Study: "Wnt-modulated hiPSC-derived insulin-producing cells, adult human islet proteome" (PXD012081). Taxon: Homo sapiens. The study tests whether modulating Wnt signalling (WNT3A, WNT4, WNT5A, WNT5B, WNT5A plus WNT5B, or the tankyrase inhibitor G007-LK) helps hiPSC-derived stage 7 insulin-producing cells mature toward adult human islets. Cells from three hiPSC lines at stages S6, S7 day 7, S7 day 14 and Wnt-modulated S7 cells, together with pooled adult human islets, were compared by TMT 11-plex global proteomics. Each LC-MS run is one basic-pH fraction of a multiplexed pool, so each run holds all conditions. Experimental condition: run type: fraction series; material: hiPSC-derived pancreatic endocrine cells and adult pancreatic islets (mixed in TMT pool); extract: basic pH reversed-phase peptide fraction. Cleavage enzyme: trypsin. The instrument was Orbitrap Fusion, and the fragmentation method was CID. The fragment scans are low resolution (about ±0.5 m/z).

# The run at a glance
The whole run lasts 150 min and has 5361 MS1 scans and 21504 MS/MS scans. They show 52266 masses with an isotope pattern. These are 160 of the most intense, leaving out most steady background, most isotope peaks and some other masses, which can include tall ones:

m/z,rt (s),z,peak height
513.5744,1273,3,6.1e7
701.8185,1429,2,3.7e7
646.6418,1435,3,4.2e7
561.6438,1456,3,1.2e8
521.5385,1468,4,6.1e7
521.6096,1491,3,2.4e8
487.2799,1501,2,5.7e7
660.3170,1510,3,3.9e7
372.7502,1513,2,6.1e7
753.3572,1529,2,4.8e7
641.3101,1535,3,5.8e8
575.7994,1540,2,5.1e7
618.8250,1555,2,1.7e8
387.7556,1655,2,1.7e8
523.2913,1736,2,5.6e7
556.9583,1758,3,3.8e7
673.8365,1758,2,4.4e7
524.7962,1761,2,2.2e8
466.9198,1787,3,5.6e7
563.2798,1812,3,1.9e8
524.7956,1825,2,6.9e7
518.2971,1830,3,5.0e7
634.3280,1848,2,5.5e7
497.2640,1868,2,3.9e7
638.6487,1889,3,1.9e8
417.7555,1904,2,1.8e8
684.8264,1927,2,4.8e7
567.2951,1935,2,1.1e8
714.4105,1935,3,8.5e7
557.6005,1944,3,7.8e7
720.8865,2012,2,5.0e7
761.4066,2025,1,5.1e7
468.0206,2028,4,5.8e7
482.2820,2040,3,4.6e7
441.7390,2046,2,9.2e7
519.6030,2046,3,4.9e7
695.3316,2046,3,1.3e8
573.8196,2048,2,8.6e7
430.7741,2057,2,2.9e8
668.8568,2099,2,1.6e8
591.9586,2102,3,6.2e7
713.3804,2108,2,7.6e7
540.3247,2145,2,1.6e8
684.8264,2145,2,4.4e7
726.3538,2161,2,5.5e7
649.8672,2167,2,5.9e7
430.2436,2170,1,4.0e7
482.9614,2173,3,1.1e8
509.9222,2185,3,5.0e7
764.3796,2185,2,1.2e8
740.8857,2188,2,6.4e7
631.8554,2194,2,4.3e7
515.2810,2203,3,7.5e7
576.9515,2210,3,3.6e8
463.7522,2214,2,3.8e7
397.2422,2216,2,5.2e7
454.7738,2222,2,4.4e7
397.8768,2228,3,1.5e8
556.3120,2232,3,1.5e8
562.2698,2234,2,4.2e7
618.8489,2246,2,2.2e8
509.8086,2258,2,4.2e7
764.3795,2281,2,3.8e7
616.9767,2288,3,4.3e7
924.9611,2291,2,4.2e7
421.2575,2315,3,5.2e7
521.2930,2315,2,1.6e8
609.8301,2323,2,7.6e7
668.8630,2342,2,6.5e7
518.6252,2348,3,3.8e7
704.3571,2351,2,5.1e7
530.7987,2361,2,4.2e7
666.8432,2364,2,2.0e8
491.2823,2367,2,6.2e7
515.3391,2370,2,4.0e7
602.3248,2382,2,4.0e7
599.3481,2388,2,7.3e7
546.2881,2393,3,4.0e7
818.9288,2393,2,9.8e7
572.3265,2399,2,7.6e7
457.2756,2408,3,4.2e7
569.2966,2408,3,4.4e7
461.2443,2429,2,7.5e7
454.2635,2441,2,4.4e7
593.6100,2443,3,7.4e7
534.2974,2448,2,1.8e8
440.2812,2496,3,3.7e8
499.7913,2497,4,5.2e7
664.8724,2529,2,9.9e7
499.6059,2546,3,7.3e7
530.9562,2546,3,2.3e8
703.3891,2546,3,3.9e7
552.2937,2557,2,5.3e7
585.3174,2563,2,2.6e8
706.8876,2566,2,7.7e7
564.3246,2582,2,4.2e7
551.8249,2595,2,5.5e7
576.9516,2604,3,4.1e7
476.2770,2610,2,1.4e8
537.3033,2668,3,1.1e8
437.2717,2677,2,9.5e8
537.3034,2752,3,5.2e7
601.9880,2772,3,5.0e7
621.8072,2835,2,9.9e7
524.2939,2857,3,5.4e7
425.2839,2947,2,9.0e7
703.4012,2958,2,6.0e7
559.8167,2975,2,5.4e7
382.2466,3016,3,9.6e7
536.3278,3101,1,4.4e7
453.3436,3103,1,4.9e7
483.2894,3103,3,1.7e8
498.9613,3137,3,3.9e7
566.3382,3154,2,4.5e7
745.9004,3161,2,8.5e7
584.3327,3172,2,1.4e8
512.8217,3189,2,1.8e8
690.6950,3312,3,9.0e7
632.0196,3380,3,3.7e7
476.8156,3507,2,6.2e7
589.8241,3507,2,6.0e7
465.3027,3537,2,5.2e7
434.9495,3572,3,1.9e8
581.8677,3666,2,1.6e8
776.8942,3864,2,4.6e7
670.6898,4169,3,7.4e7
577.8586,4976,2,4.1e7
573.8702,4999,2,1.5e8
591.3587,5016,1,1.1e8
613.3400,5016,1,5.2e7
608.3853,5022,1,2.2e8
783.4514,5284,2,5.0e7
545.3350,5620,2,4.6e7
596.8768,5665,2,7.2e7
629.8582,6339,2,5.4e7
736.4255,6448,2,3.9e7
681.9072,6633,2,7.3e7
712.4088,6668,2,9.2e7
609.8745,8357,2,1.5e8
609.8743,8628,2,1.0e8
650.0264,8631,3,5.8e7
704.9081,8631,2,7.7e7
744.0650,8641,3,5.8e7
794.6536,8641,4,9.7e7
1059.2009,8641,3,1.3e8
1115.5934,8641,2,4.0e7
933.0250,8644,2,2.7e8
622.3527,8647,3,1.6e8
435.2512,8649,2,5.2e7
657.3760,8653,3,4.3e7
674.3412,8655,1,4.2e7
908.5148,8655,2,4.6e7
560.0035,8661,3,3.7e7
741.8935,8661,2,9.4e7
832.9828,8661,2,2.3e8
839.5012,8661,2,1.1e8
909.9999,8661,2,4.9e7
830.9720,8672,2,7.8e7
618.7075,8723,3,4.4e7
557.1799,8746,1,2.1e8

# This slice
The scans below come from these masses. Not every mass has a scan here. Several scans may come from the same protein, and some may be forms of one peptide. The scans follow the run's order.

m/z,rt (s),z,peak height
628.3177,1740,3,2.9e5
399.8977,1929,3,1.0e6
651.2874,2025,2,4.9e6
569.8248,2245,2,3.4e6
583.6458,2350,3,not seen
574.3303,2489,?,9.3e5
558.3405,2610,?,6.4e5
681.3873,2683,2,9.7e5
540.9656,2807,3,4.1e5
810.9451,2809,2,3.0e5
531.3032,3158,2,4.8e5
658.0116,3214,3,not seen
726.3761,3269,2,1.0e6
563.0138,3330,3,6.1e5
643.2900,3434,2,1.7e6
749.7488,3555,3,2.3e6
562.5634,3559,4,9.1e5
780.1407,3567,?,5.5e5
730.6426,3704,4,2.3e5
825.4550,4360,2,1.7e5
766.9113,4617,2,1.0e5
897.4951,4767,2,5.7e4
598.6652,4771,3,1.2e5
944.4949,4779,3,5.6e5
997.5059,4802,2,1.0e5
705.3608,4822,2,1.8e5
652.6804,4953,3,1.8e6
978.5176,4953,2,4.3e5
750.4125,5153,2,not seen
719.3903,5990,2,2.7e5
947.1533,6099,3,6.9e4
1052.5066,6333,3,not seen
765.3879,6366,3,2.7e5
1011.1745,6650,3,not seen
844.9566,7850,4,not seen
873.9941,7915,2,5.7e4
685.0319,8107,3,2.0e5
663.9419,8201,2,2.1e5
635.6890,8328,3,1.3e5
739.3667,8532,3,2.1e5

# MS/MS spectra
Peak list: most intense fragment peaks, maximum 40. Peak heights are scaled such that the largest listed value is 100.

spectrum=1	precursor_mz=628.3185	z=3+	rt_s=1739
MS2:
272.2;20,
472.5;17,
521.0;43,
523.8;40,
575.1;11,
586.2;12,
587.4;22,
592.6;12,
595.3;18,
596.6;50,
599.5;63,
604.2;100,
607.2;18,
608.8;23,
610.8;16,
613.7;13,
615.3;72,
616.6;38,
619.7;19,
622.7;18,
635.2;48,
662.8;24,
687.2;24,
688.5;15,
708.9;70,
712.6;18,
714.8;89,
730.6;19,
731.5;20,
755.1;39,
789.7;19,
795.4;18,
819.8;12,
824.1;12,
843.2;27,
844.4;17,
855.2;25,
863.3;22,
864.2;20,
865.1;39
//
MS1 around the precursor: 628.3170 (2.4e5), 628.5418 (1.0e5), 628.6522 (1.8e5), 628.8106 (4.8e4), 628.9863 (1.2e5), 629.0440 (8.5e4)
Assignment: unidentified

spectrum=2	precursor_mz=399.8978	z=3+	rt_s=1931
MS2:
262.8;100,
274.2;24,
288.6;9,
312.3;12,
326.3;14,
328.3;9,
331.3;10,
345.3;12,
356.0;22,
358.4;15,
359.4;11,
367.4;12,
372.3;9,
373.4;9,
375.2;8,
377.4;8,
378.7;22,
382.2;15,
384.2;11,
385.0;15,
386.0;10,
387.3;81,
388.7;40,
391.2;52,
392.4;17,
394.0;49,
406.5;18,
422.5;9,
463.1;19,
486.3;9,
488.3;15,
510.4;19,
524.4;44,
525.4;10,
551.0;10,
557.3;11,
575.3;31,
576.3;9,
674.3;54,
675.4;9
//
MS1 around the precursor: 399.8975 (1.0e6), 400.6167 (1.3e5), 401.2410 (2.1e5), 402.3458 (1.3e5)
Assignment: (tmt)-EESVHLVR 0.99
Peak identities: 262.8 is y4++, 387.3 is y3, 674.3 is b4, 394.0 is prec-H2O+++, 524.4 is y4, 575.3 is b3, 274.2 is y2, 356.0 is y6++, 463.1 is b6++, 406.5 is b5++, 488.3 is b2, 312.3 is y5++, 557.3 is b3-H2O, 525.4 is y4 isotope, 331.3 is a1, 675.4 is b4 isotope, 576.3 is b3 isotope

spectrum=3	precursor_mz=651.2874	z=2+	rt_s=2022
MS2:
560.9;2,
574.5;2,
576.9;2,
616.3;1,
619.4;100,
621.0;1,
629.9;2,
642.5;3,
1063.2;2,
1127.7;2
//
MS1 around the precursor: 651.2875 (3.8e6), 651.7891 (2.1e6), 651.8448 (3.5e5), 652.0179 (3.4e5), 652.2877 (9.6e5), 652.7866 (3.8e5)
Assignment: (tmt)-C(cam)IAM(ox)C(cam)MDR 0.45 or (tmt)-C(cam)IAMC(cam)M(ox)DR 0.40
Peak identities for the first candidate: 642.5 is prec-H2O++, 1127.7 is b7, 574.5 is b3

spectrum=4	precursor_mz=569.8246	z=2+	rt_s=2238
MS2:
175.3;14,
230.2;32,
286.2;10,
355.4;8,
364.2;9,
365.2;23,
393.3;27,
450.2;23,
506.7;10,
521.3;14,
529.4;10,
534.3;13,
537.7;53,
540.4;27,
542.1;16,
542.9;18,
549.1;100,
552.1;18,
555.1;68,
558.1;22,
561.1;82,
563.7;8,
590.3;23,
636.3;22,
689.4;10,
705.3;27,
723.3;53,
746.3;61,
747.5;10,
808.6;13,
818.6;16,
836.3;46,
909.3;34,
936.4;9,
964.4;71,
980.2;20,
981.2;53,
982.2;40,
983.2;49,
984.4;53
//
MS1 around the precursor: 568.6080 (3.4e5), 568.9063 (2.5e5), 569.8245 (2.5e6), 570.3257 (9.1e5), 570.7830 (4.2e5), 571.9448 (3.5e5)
Assignment: (tmt)-YGVSSLQR 0.99
Peak identities: 549.1 is b3, 561.1 is prec-H2O++, 964.4 is b7, 746.3 is y7, 723.3 is b5, 836.3 is b6, 393.3 is b1, 705.3 is b5-H2O, 590.3 is y5, 365.2 is a1, 450.2 is b2, 636.3 is b4, 175.3 is y1, 521.3 is a3, 286.2 is y2-NH3, 689.4 is y6

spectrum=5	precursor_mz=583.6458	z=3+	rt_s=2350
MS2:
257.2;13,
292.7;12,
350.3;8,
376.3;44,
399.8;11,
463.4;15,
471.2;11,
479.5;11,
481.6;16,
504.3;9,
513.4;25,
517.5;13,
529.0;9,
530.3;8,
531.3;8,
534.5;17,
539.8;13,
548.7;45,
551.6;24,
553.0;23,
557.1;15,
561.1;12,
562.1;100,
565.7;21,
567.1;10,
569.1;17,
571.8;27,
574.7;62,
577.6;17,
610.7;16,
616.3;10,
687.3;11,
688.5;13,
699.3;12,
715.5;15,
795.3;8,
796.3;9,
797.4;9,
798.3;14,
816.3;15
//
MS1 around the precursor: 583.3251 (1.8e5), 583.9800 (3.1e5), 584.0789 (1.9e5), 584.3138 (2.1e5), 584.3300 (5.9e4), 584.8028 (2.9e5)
Assignment: (tmt)-Q(deam)AGEVTYADAHK(tmt) 0.95
Peak identities: 574.7 is b9-H2O++, 376.3 is y1, 513.4 is y2, 715.5 is b5, 816.3 is b6, 699.3 is y4, 616.3 is b4

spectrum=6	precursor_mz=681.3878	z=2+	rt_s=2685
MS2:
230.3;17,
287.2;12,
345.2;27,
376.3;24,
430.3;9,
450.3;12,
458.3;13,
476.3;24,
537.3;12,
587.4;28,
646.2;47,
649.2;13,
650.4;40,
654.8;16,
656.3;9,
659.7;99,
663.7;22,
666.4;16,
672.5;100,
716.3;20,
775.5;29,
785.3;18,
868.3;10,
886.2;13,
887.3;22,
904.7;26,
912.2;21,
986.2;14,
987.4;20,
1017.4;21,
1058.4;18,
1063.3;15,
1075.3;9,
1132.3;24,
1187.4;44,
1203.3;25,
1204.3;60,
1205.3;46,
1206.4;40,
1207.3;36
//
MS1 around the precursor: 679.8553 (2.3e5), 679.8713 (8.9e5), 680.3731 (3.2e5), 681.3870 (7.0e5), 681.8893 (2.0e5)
Assignment: (tmt)-DIEEGNVK(tmt) 0.99
Peak identities: 672.5 is prec-H2O++, 646.2 is y4, 775.5 is y5, 587.4 is b3, 345.2 is b1, 904.7 is y6, 376.3 is y1, 887.3 is b6, 1017.4 is y7, 716.3 is b4, 458.3 is b2, 430.3 is a2

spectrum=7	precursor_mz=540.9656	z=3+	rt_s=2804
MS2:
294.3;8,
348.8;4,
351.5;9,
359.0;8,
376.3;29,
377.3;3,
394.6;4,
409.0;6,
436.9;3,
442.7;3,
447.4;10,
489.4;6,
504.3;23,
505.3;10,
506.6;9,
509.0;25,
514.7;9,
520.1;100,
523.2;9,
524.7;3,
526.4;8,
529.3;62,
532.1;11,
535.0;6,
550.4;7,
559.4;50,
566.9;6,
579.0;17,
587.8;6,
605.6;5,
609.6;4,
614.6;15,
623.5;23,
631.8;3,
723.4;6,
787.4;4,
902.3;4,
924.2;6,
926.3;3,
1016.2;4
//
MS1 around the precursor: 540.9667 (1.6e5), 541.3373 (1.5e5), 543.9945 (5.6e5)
Assignment: (tmt)-VINC(cam)ADNTGAK(tmt) 0.99
Peak identities: 559.4 is b8++, 376.3 is y1, 509.0 is b7++, 504.3 is y3, 623.5 is b10++, 579.0 is b9-H2O++, 614.6 is b10-H2O++, 447.4 is y2, 505.3 is y3 isotope, 351.5 is y5-H2O++, 550.4 is b8-H2O++, 587.8 is b9++, 605.6 is y4, 787.4 is b5, 377.3 is y1 isotope

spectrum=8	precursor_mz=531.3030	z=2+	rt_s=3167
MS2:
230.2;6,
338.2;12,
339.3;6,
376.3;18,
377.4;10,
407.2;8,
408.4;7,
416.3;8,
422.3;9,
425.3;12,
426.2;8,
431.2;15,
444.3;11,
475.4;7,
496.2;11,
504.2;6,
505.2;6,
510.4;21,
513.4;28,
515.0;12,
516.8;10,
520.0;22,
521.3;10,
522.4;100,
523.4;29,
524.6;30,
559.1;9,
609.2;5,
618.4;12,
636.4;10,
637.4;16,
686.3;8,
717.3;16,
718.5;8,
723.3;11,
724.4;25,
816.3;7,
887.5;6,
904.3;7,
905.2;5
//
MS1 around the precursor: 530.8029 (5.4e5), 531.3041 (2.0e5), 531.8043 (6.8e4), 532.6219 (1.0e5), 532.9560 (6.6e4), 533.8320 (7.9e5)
Assignment: (tmt)-VDC(cam)LVAR 0.75
Peak identities: 522.4 is prec-H2O++, 717.3 is b4, 618.4 is y5, 444.3 is b2, 416.3 is a2, 718.5 is b4 isotope, 816.3 is b5, 887.5 is b6

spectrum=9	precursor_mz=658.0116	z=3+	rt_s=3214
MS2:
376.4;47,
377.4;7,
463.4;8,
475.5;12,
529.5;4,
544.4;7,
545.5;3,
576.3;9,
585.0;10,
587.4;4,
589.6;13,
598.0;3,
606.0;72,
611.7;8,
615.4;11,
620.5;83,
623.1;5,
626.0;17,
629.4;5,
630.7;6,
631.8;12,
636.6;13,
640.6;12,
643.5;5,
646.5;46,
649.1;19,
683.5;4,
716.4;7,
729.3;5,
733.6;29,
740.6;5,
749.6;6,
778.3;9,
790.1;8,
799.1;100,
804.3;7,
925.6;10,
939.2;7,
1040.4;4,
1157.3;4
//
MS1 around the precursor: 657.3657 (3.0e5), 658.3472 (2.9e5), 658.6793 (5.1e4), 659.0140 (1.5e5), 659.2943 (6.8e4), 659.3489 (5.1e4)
Assignment: (tmt)-NSIAYM(ox)DQASGNVK(tmt) 0.99
Peak identities: 799.1 is b13++, 620.5 is b9++, 376.4 is y1, 646.5 is y4, 733.6 is y5, 589.6 is y3, 475.5 is y2, 615.4 is b4, 585.0 is b8++, 925.6 is b6, 778.3 is b5, 611.7 is b9-H2O++, 790.1 is b13-H2O++, 544.4 is b3, 377.4 is y1 isotope, 749.6 is b12++, 740.6 is b12-H2O++, 587.4 is a4, 683.5 is b11-H2O++, 598.0 is y9++, 545.5 is b3 isotope

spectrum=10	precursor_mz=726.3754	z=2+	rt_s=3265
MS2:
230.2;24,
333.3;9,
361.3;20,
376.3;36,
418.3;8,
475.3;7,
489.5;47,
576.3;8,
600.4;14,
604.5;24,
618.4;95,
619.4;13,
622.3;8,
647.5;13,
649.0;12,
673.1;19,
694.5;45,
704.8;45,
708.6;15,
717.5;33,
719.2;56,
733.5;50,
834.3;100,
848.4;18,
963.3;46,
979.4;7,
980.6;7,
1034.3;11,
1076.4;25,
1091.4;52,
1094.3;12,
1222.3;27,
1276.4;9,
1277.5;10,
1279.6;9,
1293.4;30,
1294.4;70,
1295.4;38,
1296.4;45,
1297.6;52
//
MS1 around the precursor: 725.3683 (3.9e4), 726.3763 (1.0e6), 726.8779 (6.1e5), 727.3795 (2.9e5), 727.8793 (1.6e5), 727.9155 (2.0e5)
Assignment: (tmt)-MGGEDDELK(tmt) 0.99
Peak identities: 834.3 is b6, 618.4 is y3, 719.2 is b5, 1091.4 is y8, 733.5 is y4, 489.5 is y2, 963.3 is b7, 376.3 is y1, 717.5 is prec-H2O++, 1076.4 is b8, 604.5 is b4, 361.3 is b1, 848.4 is y5, 600.4 is y3-H2O, 619.4 is y3 isotope, 1034.3 is y7, 333.3 is a1, 418.3 is b2, 576.3 is a4, 475.3 is b3

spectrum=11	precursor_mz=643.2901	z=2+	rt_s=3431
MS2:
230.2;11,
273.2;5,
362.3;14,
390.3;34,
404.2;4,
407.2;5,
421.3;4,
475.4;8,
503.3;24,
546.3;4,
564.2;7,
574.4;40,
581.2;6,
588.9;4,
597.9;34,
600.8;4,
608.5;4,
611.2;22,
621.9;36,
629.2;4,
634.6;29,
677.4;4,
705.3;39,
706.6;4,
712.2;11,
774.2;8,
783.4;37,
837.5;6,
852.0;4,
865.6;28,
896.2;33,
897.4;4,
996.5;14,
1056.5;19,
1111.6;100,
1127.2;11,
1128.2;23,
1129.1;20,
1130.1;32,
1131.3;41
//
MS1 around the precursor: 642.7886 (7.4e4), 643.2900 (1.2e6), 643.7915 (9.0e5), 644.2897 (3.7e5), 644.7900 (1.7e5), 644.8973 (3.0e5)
Assignment: (tmt)-C(cam)IAMC(cam)MDR 0.99
Peak identities: 1111.6 is b7, 574.4 is b3, 705.3 is b4, 783.4 is y6, 390.3 is b1, 896.2 is y7, 634.6 is prec-H2O++, 865.6 is b5, 503.3 is b2, 996.5 is b6, 362.3 is a1, 712.2 is y5, 475.4 is a2, 564.2 is y4-NH3, 581.2 is y4, 837.5 is a5, 273.2 is y2-NH3, 404.2 is y3-NH3, 546.3 is a3, 897.4 is y7 isotope, 677.4 is a4, 421.3 is y3

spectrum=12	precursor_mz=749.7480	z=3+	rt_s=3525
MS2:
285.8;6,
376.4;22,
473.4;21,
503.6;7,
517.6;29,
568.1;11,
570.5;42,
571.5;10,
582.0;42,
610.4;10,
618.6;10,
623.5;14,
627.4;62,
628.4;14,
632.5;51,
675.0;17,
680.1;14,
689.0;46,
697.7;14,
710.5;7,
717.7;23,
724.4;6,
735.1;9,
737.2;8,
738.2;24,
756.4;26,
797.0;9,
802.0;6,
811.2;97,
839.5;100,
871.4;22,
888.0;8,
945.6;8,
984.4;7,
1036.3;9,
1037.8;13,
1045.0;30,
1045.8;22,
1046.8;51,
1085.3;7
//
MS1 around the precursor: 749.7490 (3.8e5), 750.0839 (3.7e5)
Assignment: (tmt)-ETK(tmt)SEETLDEGPPK(tmt) 0.99
Peak identities: 839.5 is b11++, 811.2 is b10++, 627.4 is y4, 632.5 is b7++, 689.0 is b8++, 570.5 is y3, 582.0 is b6++, 517.6 is b5++, 756.4 is y5, 871.4 is y6, 376.4 is y1, 473.4 is y2, 628.4 is y4 isotope, 680.1 is b8-H2O++, 623.5 is b7-H2O++, 610.4 is y4-NH3, 571.5 is y3 isotope, 888.0 is b12++, 984.4 is y7, 285.8 is y3++, 802.0 is b10-H2O++

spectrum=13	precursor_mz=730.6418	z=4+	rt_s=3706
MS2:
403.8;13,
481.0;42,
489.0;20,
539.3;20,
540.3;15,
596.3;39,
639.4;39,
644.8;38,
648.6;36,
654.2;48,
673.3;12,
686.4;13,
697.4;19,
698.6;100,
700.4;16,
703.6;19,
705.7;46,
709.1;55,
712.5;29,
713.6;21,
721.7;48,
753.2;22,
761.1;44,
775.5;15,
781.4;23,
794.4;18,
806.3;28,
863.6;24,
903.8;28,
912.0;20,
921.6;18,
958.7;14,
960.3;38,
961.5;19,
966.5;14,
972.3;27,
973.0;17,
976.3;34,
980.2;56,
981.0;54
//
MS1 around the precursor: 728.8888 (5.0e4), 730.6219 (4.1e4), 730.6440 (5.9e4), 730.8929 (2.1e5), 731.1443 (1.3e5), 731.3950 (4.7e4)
Assignment: (tmt)-GPVGPSGPP(ox)GK(tmt)DGTSGHPGPIGPP(ox)GPR 0.30
Peak identities: 709.1 is y7, 654.2 is b17+++, 705.7 is b19+++, 761.1 is b12++, 596.3 is y6, 960.3 is y10, 806.3 is y8, 863.6 is y9, 781.4 is b7, 539.3 is y5, 912.0 is b16++, 703.6 is b11++, 794.4 is y23+++ or b22+++, 700.4 is y15++, 775.5 is b21+++, 403.8 is y8++

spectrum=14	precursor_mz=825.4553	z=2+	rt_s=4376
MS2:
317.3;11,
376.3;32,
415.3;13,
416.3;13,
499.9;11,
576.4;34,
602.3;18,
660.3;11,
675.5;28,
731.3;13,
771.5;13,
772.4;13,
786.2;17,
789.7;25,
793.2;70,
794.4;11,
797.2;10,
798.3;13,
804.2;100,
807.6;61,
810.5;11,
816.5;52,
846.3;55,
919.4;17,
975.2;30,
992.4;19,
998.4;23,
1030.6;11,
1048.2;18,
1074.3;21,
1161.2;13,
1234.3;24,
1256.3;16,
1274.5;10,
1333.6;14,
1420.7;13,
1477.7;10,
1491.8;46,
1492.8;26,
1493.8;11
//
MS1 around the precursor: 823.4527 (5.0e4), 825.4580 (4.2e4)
Assignment: (tmt)-SVGEEDEVSIK(tmt) 0.99
Peak identities: 804.2 is y5, 846.3 is b6, 816.5 is prec-H2O++, 576.4 is y3, 376.3 is y1, 975.2 is b7, 675.5 is y4, 1234.3 is y9, 1074.3 is b8, 602.3 is b4, 1048.2 is y7, 919.4 is y6, 1333.6 is y10, 731.3 is b5, 1161.2 is b9, 416.3 is b2, 317.3 is b1, 1274.5 is b10

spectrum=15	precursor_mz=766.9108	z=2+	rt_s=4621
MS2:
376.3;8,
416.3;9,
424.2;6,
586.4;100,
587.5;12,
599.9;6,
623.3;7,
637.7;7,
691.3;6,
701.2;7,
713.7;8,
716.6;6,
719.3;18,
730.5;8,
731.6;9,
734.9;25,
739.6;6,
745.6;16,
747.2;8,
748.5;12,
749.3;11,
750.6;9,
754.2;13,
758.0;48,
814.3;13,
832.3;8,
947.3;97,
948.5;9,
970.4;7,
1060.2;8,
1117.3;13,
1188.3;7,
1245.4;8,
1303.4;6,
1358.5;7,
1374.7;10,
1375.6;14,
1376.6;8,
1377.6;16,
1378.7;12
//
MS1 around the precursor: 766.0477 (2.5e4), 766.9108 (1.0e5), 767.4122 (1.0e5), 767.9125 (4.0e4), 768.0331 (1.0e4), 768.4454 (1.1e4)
Assignment: (tmt)-GESSELDLQGIR 0.99
Peak identities: 586.4 is y5, 947.3 is b7, 758.0 is prec-H2O++, 719.3 is b5, 1117.3 is y10, 814.3 is y7, 587.5 is y5 isotope, 948.5 is b7 isotope, 416.3 is b2, 832.3 is b6, 1245.4 is b10, 1060.2 is b8, 1188.3 is b9, 1358.5 is b11, 691.3 is a5

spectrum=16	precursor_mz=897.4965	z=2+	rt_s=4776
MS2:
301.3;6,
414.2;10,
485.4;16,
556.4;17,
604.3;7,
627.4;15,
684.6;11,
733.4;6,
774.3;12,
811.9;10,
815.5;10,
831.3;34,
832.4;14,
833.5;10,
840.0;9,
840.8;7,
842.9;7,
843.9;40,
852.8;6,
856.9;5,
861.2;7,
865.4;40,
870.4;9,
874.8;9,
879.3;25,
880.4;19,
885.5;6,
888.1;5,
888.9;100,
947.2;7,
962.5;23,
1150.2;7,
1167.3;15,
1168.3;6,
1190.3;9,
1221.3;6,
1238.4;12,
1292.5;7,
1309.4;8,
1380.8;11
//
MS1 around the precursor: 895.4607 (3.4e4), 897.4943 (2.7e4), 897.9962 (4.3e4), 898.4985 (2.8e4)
Assignment: (tmt)-ALAAAGYDVEK(tmt)NN 0.99
Peak identities: 888.9 is prec-H2O++, 831.3 is b12++, 962.5 is b8, 556.4 is b4, 485.4 is b3, 627.4 is b5, 1167.3 is y8, 774.3 is b11++, 1238.4 is y9, 1380.8 is y11, 684.6 is b6, 815.5 is y5-NH3, 414.2 is b2, 1309.4 is y10, 604.3 is y3, 1292.5 is y10-NH3, 947.2 is y6, 733.4 is y4, 301.3 is b1, 1168.3 is y8 isotope

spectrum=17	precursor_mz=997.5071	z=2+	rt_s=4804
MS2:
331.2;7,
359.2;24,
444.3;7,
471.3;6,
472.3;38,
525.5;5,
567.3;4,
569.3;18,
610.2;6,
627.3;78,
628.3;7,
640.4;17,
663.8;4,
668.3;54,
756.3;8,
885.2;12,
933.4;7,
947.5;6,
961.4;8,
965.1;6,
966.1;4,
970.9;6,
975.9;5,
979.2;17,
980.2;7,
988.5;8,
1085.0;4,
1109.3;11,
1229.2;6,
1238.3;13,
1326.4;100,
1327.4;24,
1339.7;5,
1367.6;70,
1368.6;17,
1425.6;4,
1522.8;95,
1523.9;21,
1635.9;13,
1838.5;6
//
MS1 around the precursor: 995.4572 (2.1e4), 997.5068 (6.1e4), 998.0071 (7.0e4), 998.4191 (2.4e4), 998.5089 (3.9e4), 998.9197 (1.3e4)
Assignment: (tmt)-ELPVPGSAEEEPPSGGGR 0.99
Peak identities: 1326.4 is y14, 1522.8 is y16, 627.3 is y7, 1367.6 is b11, 668.3 is b4, 472.3 is b2, 359.2 is b1, 1327.4 is y14 isotope, 1523.9 is y16 isotope, 569.3 is b3, 1368.6 is b11 isotope, 640.4 is a4, 1238.3 is b10, 1635.9 is y17, 885.2 is y9, 1109.3 is b9, 988.5 is prec-H2O++, 756.3 is y8, 628.3 is y7 isotope, 444.3 is a2, 331.2 is a1, 1229.2 is y13, 610.2 is y7-NH3, 1339.7 is a11, 663.8 is y14++, 1425.6 is y15

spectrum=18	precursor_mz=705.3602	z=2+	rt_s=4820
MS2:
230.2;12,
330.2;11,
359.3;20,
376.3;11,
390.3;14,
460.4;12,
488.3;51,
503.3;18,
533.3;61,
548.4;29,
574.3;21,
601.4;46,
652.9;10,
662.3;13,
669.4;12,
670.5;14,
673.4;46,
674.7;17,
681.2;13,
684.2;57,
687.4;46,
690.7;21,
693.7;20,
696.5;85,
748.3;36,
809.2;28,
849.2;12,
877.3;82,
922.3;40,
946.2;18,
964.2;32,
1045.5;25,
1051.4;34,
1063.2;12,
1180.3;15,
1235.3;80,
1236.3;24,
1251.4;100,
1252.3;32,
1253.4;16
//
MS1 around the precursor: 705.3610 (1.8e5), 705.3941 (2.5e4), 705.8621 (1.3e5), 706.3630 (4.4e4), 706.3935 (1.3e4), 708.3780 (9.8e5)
Assignment: (tmt)-EEIFESVGDR 0.99
Peak identities: 696.5 is prec-H2O++, 877.3 is b5, 1235.3 is b9, 533.3 is y5, 488.3 is b2, 601.4 is b3, 922.3 is y8, 748.3 is b4, 1051.4 is y9, 964.2 is b6, 809.2 is y7, 1045.5 is b7-H2O, 1236.3 is b9 isotope, 359.3 is b1, 662.3 is y6, 460.4 is a2, 330.2 is y3-NH3

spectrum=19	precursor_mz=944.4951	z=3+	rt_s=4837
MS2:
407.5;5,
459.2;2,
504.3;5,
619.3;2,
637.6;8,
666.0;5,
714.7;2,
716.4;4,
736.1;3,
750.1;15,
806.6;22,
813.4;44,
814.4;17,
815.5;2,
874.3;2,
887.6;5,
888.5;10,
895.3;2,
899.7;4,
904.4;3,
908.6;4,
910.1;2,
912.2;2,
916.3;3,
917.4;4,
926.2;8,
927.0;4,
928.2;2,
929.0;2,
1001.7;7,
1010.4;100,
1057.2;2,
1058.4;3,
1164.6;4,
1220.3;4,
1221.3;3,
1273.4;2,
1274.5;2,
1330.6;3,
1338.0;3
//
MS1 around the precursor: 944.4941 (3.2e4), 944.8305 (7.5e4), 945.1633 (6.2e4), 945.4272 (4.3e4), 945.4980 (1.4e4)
Assignment: (tmt)-NDK(tmt)EAAGEGPALYEDPPDQK(tmt) 0.99
Peak identities: 1010.4 is b15++, 813.4 is y5, 806.6 is b12++, 814.4 is y5 isotope, 750.1 is b11++, 888.5 is b13++, 504.3 is y2, 666.0 is b9++, 908.6 is y15++, 917.4 is a4, 716.4 is y4, 1164.6 is b18++, 1330.6 is b9, 1058.4 is b16++, 619.3 is y3, 459.2 is b2

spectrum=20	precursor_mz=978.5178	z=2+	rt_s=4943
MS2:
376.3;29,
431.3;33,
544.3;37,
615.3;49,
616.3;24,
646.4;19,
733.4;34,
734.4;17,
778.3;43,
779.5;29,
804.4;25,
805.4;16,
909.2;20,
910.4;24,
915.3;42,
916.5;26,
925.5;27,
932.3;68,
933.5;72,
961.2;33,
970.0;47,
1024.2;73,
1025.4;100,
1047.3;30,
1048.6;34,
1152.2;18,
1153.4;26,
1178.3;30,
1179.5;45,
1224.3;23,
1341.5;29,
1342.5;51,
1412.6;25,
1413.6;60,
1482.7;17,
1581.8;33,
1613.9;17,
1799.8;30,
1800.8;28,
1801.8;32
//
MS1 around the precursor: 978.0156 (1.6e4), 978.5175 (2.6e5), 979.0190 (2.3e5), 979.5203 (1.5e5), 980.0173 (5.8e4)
Relative to scan 9, the neutral mass is about 15.99 Da lighter. Shared peaks include scan 9's b3, b4, b5, y1, y4 and y5. Moved by the same mass: scan 9's b6 to 909.2.
Assignment: (tmt)-NSIAYMDQASGNVK(tmt) 0.99
Peak identities: 1024.2 is b7, 932.3 is y7, 615.3 is b4, 778.3 is b5, 544.3 is b3, 733.4 is y5, 431.3 is b2, 1047.3 is y8, 1178.3 is y9, 376.3 is y1, 1341.5 is y10, 1412.6 is y11, 804.4 is y6, 616.3 is b4 isotope, 909.2 is b6, 646.4 is y4, 1152.2 is b8, 734.4 is y5 isotope, 805.4 is y6 isotope

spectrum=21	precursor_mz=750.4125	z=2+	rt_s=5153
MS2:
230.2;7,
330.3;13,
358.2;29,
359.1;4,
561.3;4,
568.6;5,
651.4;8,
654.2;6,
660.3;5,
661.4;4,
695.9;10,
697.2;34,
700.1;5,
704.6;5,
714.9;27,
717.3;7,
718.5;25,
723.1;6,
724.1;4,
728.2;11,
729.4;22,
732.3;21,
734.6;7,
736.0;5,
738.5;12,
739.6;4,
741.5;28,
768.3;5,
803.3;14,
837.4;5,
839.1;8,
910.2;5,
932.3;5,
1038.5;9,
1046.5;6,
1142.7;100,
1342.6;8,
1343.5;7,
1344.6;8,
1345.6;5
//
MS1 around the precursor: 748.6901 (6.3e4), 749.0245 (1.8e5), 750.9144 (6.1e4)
Assignment: (tmt)-QPLEAAAQTWR 0.99
Peak identities: 1142.7 is y10, 697.2 is b4, 358.2 is b1, 741.5 is prec-H2O++, 732.3 is y6, 803.3 is y7, 330.3 is a1, 1038.5 is b8, 768.3 is b5, 932.3 is y8, 359.1 is b1 isotope

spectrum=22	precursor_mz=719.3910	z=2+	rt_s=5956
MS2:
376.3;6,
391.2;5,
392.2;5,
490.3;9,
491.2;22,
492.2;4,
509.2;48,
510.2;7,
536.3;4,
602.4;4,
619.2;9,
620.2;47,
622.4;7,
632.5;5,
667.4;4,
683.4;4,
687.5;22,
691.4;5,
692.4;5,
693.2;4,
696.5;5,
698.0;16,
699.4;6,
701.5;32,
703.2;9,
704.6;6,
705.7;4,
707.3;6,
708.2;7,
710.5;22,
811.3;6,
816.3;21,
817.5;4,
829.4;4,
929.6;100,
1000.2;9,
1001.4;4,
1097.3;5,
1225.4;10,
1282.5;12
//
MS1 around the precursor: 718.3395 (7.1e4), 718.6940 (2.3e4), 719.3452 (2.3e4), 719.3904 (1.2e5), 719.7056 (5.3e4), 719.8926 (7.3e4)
Assignment: (tmt)-VENMIIPAQGH 0.99
Peak identities: 929.6 is b6, 509.2 is y5, 710.5 is prec-H2O++, 491.2 is y9++ or y5-H2O, 816.3 is b5, 1282.5 is b10, 1225.4 is b9, 703.2 is b4, 510.2 is y5 isotope, 622.4 is y6, 817.5 is b5 isotope

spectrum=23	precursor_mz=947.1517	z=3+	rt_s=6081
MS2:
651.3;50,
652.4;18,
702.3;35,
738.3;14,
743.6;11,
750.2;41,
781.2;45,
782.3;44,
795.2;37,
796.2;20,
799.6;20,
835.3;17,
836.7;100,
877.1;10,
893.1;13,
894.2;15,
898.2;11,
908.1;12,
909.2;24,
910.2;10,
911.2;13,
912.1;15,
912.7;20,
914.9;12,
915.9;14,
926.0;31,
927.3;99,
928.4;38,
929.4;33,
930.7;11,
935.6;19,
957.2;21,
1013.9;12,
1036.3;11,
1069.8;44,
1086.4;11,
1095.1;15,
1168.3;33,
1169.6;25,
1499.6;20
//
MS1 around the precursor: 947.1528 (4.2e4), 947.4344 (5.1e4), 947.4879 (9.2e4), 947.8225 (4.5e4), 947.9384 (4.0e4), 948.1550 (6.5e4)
Assignment: (tmt)-GFPGNPGAPGSPGPAGQQGAIGSPGPAGPR 0.90
Peak identities: 836.7 is y19++, 927.3 is b8, 651.3 is y7, 1069.8 is y25++, 928.4 is b8 isotope, 795.2 is y9, 702.3 is b5, 1168.3 is b11, 957.2 is y22++, 796.2 is y9 isotope, 652.4 is y7 isotope, 1095.1 is b23++, 738.3 is y8, 1013.9 is b21-H2O++, 930.7 is b19++, 1036.3 is y12

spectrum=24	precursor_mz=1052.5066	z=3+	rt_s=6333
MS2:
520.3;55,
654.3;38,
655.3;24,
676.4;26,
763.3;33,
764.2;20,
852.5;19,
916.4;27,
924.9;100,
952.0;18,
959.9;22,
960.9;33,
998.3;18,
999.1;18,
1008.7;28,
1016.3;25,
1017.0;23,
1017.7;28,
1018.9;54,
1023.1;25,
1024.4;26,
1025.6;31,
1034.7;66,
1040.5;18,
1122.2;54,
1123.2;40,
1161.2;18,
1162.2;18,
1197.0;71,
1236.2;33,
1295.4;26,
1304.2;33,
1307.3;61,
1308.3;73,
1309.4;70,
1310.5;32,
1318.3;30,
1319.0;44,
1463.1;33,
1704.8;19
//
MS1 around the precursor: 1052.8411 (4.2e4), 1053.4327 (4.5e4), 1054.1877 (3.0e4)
Assignment: (tmt)-SNC(cam)C(cam)NSAVNAPSLVMNSGNNASGVSGK(tmt) selected as M+1 0.35 or (tmt)-SN(deam)C(cam)C(cam)NSAVNAPSLVMNSGNNASGVSGK(tmt) 0.15 or (tmt)-SNC(cam)C(cam)N(deam)SAVNAPSLVMNSGNNASGVSGK(tmt) 0.15 or (tmt)-SNC(cam)C(cam)NSAVNAPSLVMN(deam)SGNNASGVSGK(tmt) 0.10
Peak identities for the first candidate: 924.9 is y17++, 1197.0 is b21++, 1307.3 is b10, 520.3 is y3, 1122.2 is b8, 1018.9 is b17++, 1123.2 is b8 isotope, 763.3 is y6, 1236.2 is b9, 1318.3 is b24++, 676.4 is y5, 1023.1 is b7, 1017.0 is y19++, 959.9 is y18++, 764.2 is y6 isotope, 852.5 is b14++, 1161.2 is b20++, 952.0 is b6

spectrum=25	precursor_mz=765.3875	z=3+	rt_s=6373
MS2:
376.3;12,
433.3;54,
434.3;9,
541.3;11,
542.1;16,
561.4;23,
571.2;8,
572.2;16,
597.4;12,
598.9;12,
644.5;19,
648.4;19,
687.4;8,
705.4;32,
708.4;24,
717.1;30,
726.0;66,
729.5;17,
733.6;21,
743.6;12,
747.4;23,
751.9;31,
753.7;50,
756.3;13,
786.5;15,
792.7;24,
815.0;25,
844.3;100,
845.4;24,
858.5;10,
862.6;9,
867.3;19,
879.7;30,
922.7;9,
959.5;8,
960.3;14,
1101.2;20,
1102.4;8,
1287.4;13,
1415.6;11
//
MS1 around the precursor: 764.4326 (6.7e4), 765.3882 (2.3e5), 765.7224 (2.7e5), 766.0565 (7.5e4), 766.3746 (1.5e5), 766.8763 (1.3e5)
Assignment: (tmt)-LIDGSEPC(cam)WQSSGSQGK(tmt) 0.99
Peak identities: 844.3 is b6, 726.0 is y11++, 433.3 is y2, 705.4 is y5, 751.9 is b11++, 879.7 is y7, 717.1 is y11-H2O++, 815.0 is b13-H2O++, 845.4 is b6 isotope, 708.4 is b10++, 792.7 is y6, 561.4 is y3, 644.5 is b9++, 648.4 is y4, 867.3 is b14++, 786.5 is b12-H2O++, 960.3 is b16++, 597.4 is y9++, 376.3 is y1, 1415.6 is b10, 858.5 is b14-H2O++, 434.3 is y2 isotope, 862.6 is y14++, 922.7 is b15-H2O++, 571.2 is b3

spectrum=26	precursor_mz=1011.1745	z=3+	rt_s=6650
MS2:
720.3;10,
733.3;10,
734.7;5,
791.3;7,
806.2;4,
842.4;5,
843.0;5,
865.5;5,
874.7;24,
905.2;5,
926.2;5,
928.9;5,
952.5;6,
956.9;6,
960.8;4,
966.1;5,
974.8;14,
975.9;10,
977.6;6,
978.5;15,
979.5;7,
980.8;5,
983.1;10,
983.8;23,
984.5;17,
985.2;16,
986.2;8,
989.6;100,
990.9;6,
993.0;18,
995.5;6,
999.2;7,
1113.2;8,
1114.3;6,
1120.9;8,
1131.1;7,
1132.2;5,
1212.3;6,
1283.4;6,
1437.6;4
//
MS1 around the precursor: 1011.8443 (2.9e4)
Assignment: (tmt)-M(ox)VAAATNNLC(cam)EAANAAVQGHASQEK(tmt) selected as M+1 0.35 or (tmt)-M(ox)VAAATN(deam)NLC(cam)EAANAAVQGHASQEK(tmt) 0.30 or (tmt)-M(ox)VAAATNN(deam)LC(cam)EAANAAVQGHASQEK(tmt) 0.10 or (tmt)-M(ox)VAAATNNLC(cam)EAAN(deam)AAVQGHASQEK(tmt) 0.05
Peak identities for the first candidate: 874.7 is b15++, 985.2 is y7, 720.3 is y4, 986.2 is y7 isotope, 1113.2 is y8, 791.3 is y5, 1212.3 is y9, 1283.4 is y10, 734.7 is y12++

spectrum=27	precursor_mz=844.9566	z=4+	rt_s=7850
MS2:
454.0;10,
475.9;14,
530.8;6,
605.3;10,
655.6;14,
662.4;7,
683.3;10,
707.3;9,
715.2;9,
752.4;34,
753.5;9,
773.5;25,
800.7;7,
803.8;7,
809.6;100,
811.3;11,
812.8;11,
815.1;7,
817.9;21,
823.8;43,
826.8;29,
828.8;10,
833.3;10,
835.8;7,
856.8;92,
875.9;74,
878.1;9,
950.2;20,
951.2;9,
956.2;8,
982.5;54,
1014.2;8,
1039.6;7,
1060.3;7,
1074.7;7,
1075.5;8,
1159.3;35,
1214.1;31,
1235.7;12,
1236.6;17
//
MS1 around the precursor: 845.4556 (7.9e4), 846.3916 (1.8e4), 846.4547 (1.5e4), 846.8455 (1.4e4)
Assignment: (tmt)-GPTGPIGPPGPAGQP(ox)GDK(tmt)GEGGAPGLP(ox)GIAGPR 0.30 or (tmt)-GPTGPIGPPGPAGQP(ox)GDK(tmt)GEGGAP(ox)GLPGIAGPR 0.05
Peak identities for the first candidate: 809.6 is b7, 856.8 is y26+++, 875.9 is y27+++, 982.5 is y19++, 1159.3 is y23++, 752.4 is b6, 1214.1 is b23++, 950.2 is y10, 1236.6 is y25++, 655.6 is y19+++, 475.9 is y10++, 683.3 is y7, 454.0 is b8++, 951.2 is y10 isotope, 707.3 is b14++, 753.5 is b6 isotope, 1075.5 is y21++

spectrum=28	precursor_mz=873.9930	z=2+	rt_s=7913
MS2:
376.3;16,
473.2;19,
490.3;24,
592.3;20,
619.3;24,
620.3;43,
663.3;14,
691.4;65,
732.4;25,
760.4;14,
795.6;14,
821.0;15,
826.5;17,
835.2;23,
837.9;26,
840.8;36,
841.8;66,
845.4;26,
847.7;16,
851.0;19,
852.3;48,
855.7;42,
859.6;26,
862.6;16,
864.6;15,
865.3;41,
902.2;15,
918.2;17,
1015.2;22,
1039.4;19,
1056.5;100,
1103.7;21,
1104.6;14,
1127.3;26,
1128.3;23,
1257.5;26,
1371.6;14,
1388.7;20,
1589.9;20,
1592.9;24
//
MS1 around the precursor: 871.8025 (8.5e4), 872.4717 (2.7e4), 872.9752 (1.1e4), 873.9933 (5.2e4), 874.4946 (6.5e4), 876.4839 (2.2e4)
Assignment: (tmt)-EGGFAPNILENK(tmt) 0.99
Peak identities: 1056.5 is y7, 691.4 is b5, 620.3 is b4, 865.3 is prec-H2O++, 1127.3 is y8, 1257.5 is b10, 845.4 is y5, 732.4 is y4, 619.3 is y3, 490.3 is y2, 1128.3 is y8 isotope, 1015.2 is b8, 592.3 is a4, 1388.7 is y11, 473.2 is b3, 376.3 is y1, 902.2 is b7, 663.3 is a5, 1371.6 is b11, 760.4 is a6

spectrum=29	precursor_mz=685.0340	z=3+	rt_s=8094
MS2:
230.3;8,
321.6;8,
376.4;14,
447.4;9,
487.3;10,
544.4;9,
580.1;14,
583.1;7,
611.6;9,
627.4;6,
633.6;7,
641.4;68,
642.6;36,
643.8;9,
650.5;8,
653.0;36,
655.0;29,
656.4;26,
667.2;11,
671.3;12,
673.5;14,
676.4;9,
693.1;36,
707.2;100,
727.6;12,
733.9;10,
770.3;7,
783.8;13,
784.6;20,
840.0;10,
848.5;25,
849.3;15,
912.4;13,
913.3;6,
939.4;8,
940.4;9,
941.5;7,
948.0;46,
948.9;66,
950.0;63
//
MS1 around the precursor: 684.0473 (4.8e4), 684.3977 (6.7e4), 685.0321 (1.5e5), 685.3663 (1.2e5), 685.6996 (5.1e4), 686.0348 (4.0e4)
Assignment: (tmt)-QELAVFC(cam)SPEPPAK(tmt) + a sodium ion in place of a proton (+21.982 Da) (site open) 0.90
Peak identities: 707.2 is b10++, 641.4 is y4, 848.5 is y13++, 376.4 is y1, 783.8 is y12++, 671.3 is b4, 727.6 is y11++, 487.3 is b2, 544.4 is y3, 447.4 is y2, 770.3 is b5, 583.1 is b8++

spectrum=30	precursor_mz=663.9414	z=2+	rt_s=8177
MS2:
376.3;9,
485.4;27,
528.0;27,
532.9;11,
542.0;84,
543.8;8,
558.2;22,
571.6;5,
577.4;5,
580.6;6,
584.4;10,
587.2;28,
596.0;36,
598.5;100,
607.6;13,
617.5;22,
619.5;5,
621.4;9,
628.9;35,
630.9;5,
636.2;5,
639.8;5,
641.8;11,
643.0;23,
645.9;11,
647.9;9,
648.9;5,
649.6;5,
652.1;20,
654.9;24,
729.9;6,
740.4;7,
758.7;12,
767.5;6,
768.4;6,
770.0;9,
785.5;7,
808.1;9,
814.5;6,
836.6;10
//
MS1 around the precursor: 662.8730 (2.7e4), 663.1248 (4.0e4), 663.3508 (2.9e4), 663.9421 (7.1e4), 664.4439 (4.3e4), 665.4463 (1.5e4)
Assignment: (tmt)-K(tmt)PTPSLLI 0.95
Peak identities: 598.5 is b7++, 542.0 is y5, 587.2 is b1, 654.9 is prec-H2O++, 643.0 is y6, 740.4 is y7, 768.4 is b3-NH3

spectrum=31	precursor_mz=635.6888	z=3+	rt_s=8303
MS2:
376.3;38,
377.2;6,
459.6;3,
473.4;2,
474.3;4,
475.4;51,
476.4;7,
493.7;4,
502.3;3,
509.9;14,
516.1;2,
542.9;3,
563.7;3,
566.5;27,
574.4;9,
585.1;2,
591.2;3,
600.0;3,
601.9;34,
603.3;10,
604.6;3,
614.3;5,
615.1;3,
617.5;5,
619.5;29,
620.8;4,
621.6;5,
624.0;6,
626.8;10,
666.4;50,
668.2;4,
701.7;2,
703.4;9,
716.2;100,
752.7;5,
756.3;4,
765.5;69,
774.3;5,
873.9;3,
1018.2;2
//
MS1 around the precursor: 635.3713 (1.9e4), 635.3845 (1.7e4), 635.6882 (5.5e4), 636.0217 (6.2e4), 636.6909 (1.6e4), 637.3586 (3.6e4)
Assignment: (tmt)-DMQGSAQALAEVVK(tmt) 0.99
Peak identities: 716.2 is b12++, 765.5 is b13++, 475.4 is y2, 666.4 is b11++, 376.3 is y1, 601.9 is b10++, 566.5 is b9++, 509.9 is b8++, 703.4 is y4, 574.4 is y3, 377.2 is y1 isotope, 474.3 is b7++

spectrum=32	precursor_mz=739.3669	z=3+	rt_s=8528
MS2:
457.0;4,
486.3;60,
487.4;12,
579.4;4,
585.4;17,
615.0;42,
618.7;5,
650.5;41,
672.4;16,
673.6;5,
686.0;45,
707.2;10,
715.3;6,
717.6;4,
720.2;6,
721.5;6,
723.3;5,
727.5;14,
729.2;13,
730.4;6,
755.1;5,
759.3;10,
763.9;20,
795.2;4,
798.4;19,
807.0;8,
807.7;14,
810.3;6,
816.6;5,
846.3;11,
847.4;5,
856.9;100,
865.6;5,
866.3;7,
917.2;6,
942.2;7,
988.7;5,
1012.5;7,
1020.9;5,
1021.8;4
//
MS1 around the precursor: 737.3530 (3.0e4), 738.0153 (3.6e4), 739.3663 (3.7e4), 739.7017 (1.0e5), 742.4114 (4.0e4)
Assignment: (tmt)-C(cam)EEFFSQAAASSSVPTLR 0.99
Peak identities: 856.9 is b14-H2O++, 486.3 is y4, 686.0 is b10++, 615.0 is b8++, 650.5 is b9++, 763.9 is b12-H2O++, 585.4 is y5 or y12-H2O++, 672.4 is y6, 807.7 is b13-H2O++ or b13-NH3++, 729.2 is b11++, 487.4 is y4 isotope, 846.3 is y8, 759.3 is y7, 942.2 is b5, 917.2 is y9, 673.6 is y6 isotope, 847.4 is y8 isotope, 795.2 is b4

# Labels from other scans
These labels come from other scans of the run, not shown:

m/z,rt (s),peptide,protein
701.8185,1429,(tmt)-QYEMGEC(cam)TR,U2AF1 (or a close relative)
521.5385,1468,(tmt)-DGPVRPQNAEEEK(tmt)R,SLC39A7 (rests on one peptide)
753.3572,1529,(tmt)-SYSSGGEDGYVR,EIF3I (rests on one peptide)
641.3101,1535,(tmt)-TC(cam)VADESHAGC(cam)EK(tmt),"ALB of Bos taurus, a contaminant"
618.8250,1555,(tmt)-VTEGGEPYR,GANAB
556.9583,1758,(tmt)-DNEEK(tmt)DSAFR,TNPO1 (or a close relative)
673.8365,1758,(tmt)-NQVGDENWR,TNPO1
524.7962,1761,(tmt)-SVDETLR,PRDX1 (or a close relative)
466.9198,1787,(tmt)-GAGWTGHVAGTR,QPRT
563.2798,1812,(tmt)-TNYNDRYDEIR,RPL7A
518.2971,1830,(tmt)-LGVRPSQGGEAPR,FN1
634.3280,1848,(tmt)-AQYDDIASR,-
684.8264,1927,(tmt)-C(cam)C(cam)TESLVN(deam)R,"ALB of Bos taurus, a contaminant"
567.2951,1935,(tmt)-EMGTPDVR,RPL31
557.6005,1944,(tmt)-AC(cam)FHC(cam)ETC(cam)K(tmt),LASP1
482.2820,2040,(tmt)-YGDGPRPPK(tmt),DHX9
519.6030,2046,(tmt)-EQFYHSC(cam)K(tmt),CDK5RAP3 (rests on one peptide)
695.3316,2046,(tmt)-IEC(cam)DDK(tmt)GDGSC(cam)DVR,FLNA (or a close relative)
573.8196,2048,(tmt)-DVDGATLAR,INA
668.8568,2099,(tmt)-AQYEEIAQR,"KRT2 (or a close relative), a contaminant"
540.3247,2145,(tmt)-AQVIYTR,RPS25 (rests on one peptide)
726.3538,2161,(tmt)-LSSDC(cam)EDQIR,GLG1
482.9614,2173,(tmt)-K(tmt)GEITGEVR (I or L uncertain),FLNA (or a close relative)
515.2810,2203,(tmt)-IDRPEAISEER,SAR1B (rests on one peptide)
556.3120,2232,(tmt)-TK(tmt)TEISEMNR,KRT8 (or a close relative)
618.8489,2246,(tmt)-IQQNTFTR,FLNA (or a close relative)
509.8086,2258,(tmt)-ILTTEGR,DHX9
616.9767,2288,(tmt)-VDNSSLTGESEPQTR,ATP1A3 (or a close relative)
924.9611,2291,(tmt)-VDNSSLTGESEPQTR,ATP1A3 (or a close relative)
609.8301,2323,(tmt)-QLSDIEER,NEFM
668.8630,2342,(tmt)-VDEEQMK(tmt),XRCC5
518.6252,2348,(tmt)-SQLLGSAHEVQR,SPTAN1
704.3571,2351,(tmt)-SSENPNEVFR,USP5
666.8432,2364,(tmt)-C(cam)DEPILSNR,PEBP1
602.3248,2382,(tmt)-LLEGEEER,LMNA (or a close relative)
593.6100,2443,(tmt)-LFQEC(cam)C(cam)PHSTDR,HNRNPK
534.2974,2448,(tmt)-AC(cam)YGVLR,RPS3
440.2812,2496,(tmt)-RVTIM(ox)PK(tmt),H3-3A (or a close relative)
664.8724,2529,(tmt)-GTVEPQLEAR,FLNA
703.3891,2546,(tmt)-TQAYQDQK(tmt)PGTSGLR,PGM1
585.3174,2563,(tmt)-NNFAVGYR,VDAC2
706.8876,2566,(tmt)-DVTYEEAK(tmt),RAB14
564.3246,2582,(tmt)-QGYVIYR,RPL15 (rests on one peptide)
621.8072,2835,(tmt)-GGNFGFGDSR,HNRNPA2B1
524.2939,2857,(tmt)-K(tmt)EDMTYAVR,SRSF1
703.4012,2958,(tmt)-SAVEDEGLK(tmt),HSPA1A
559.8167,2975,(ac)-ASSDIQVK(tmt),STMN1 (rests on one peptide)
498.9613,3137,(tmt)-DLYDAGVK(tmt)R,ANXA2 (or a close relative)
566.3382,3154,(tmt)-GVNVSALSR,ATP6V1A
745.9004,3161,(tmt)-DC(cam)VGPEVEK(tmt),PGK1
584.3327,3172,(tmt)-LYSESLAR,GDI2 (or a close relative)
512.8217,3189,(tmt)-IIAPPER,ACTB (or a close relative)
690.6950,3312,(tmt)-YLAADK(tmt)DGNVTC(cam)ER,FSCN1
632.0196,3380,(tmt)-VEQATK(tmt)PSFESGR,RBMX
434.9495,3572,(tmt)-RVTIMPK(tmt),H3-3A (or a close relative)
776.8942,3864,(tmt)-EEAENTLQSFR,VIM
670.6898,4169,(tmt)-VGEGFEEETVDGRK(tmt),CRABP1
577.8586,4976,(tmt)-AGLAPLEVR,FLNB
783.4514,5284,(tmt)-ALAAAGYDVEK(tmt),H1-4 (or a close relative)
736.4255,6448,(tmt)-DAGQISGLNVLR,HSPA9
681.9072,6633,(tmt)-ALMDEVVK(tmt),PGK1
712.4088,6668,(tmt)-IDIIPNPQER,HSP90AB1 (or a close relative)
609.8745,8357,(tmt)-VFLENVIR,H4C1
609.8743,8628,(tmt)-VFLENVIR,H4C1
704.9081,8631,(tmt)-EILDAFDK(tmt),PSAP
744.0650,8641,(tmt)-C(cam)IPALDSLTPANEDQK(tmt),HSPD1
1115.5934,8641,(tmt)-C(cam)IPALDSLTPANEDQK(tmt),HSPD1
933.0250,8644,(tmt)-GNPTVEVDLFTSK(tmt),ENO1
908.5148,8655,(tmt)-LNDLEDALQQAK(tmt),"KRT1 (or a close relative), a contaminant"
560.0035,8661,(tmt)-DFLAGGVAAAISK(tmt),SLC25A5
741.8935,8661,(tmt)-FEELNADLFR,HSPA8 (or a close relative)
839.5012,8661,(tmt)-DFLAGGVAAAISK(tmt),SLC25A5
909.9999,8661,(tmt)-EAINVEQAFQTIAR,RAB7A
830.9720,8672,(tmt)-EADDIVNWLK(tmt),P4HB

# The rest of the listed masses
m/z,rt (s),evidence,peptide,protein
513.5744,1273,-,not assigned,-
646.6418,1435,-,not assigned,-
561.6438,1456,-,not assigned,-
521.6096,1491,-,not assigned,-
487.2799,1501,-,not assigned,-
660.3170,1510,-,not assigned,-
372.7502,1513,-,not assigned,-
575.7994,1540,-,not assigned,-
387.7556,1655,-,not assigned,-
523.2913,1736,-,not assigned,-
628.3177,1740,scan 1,not assigned,-
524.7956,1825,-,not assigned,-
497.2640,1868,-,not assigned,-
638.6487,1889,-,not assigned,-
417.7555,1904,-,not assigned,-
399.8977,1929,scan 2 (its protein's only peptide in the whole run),(tmt)-EESVHLVR,CLEC16A (rests on one peptide)
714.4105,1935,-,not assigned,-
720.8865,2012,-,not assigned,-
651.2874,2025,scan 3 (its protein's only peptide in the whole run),(tmt)-C(cam)IAM(ox)C(cam)MDR (site uncertain),TIMM13 (rests on one peptide)
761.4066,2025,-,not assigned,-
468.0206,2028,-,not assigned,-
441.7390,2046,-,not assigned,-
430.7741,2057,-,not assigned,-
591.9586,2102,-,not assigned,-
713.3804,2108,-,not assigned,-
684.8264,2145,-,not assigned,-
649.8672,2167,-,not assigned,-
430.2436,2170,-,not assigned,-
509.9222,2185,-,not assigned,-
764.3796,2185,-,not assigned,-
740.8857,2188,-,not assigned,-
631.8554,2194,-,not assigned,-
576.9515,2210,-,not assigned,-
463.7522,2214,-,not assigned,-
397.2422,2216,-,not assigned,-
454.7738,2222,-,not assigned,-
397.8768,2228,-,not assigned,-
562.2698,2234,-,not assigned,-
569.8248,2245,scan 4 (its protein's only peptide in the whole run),(tmt)-YGVSSLQR,BTBD17 (rests on one peptide)
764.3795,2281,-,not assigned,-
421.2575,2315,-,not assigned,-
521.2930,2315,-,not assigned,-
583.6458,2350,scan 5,(tmt)-Q(deam)AGEVTYADAHK(tmt),SRSF6 (or a close relative)
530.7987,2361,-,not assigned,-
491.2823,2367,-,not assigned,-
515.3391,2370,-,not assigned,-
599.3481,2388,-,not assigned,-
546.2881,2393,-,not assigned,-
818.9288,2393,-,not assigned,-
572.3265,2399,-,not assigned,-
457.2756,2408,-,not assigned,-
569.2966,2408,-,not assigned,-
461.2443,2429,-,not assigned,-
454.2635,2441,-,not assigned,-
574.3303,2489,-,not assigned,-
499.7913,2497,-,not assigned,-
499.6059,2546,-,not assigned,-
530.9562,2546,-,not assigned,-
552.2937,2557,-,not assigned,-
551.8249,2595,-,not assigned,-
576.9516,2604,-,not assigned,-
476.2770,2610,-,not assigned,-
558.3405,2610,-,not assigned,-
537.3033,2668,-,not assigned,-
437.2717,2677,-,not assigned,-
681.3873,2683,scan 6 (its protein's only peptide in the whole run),(tmt)-DIEEGNVK(tmt),HEPH (rests on one peptide)
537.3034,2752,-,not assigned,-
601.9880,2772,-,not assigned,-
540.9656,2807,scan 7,(tmt)-VINC(cam)ADNTGAK(tmt),RPL23
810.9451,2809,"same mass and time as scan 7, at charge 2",(tmt)-VINC(cam)ADNTGAK(tmt),RPL23
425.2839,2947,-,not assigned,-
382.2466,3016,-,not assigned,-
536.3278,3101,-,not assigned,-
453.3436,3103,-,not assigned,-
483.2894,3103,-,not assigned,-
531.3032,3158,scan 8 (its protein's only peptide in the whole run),(tmt)-VDC(cam)LVAR (uncertain),"SH2D3C, if the peptide is right (rests on one peptide)"
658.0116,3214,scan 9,(tmt)-NSIAYM(ox)DQASGNVK(tmt),COL3A1
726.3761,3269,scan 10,(tmt)-MGGEDDELK(tmt),PPP1R8
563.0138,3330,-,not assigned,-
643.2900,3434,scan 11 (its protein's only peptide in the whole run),(tmt)-C(cam)IAMC(cam)MDR,TIMM13 (rests on one peptide)
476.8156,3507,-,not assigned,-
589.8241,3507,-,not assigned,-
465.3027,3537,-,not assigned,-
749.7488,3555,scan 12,(tmt)-ETK(tmt)SEETLDEGPPK(tmt),FKBP3
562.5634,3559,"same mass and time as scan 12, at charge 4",(tmt)-ETK(tmt)SEETLDEGPPK(tmt),FKBP3
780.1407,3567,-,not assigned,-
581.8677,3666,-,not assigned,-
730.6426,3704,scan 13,(tmt)-GPVGPSGPP(ox)GK(tmt)DGTSGHPGPIGPP(ox)GPR (only a guess),"COL3A1, if the peptide is right"
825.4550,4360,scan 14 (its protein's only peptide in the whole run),(tmt)-SVGEEDEVSIK(tmt),GFUS (rests on one peptide)
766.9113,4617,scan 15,(tmt)-GESSELDLQGIR,CNPY2
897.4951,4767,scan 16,(tmt)-ALAAAGYDVEK(tmt)NN,H1-4 (or a close relative)
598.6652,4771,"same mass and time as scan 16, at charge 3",(tmt)-ALAAAGYDVEK(tmt)NN,H1-4 (or a close relative)
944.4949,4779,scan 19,(tmt)-NDK(tmt)EAAGEGPALYEDPPDQK(tmt),APEX1
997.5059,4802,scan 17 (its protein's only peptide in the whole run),(tmt)-ELPVPGSAEEEPPSGGGR,GCFC2 (rests on one peptide)
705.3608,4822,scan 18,(tmt)-EEIFESVGDR,LMAN1
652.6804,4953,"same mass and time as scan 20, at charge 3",(tmt)-NSIAYMDQASGNVK(tmt),COL3A1
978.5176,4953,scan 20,(tmt)-NSIAYMDQASGNVK(tmt),COL3A1
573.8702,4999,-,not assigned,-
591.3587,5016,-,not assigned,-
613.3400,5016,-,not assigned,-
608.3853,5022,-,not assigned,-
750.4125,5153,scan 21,(tmt)-QPLEAAAQTWR,GTF3C5
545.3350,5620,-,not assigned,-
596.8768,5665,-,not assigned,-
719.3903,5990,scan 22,(tmt)-VENMIIPAQGH,LMAN1
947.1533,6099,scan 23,(tmt)-GFPGNPGAPGSPGPAGQQGAIGSPGPAGPR,COL3A1
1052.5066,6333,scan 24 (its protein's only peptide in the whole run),(tmt)-SNC(cam)C(cam)NSAVNAPSLVMNSGNNASGVSGK(tmt) selected as M+1 (only a guess),"ANKRD50, if the peptide is right (rests on one peptide)"
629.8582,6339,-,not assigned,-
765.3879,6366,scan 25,(tmt)-LIDGSEPC(cam)WQSSGSQGK(tmt),HERC2
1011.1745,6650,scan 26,(tmt)-M(ox)VAAATNNLC(cam)EAANAAVQGHASQEK(tmt) selected as M+1 (modification uncertain),TLN1
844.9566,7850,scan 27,(tmt)-GPTGPIGPPGPAGQP(ox)GDK(tmt)GEGGAPGLP(ox)GIAGPR (only a guess),"COL3A1, if the peptide is right"
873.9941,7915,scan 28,(tmt)-EGGFAPNILENK(tmt),ENO1
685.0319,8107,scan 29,"(tmt)-QELAVFC(cam)SPEPPAK(tmt) plus a sodium ion in place of a proton (+21.982 Da), site not determined",TLN1
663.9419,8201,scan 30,(tmt)-K(tmt)PTPSLLI,PPP1R8
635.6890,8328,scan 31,(tmt)-DMQGSAQALAEVVK(tmt),DST
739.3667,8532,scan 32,(tmt)-C(cam)EEFFSQAAASSSVPTLR,DST
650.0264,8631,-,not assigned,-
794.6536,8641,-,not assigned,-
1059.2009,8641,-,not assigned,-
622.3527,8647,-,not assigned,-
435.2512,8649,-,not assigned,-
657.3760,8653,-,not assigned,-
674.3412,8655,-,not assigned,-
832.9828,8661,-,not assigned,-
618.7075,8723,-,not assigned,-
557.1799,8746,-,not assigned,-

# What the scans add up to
- Scans 9, 20 and 23: 2 peptides of Collagen alpha-1(III) chain (COL3A1, P02461). These scans cover residues 1110-1139 and 1374-1387 of its 1466 residues. Scans 13 and 27 may belong here too.
- Scans 10 and 30: 2 peptides of Nuclear inhibitor of protein phosphatase 1 (PPP1R8, Q12972). These scans cover residues 143-151 and 344-351 of its 351 residues.
- Scans 18 and 22: 2 peptides of Protein ERGIC-53 (LMAN1, P49257). These scans cover residues 233-243 and 320-329 of its 510 residues.
- Scans 26 and 29: 2 peptides of Talin-1 (TLN1, Q9Y490). These scans cover residues 2155-2168 and 2399-2423 of its 2541 residues.
- Scans 31 and 32: 2 peptides of Dystonin (DST, Q03001). These scans cover residues 1130-1147 and 3692-3705 of its 7570 residues.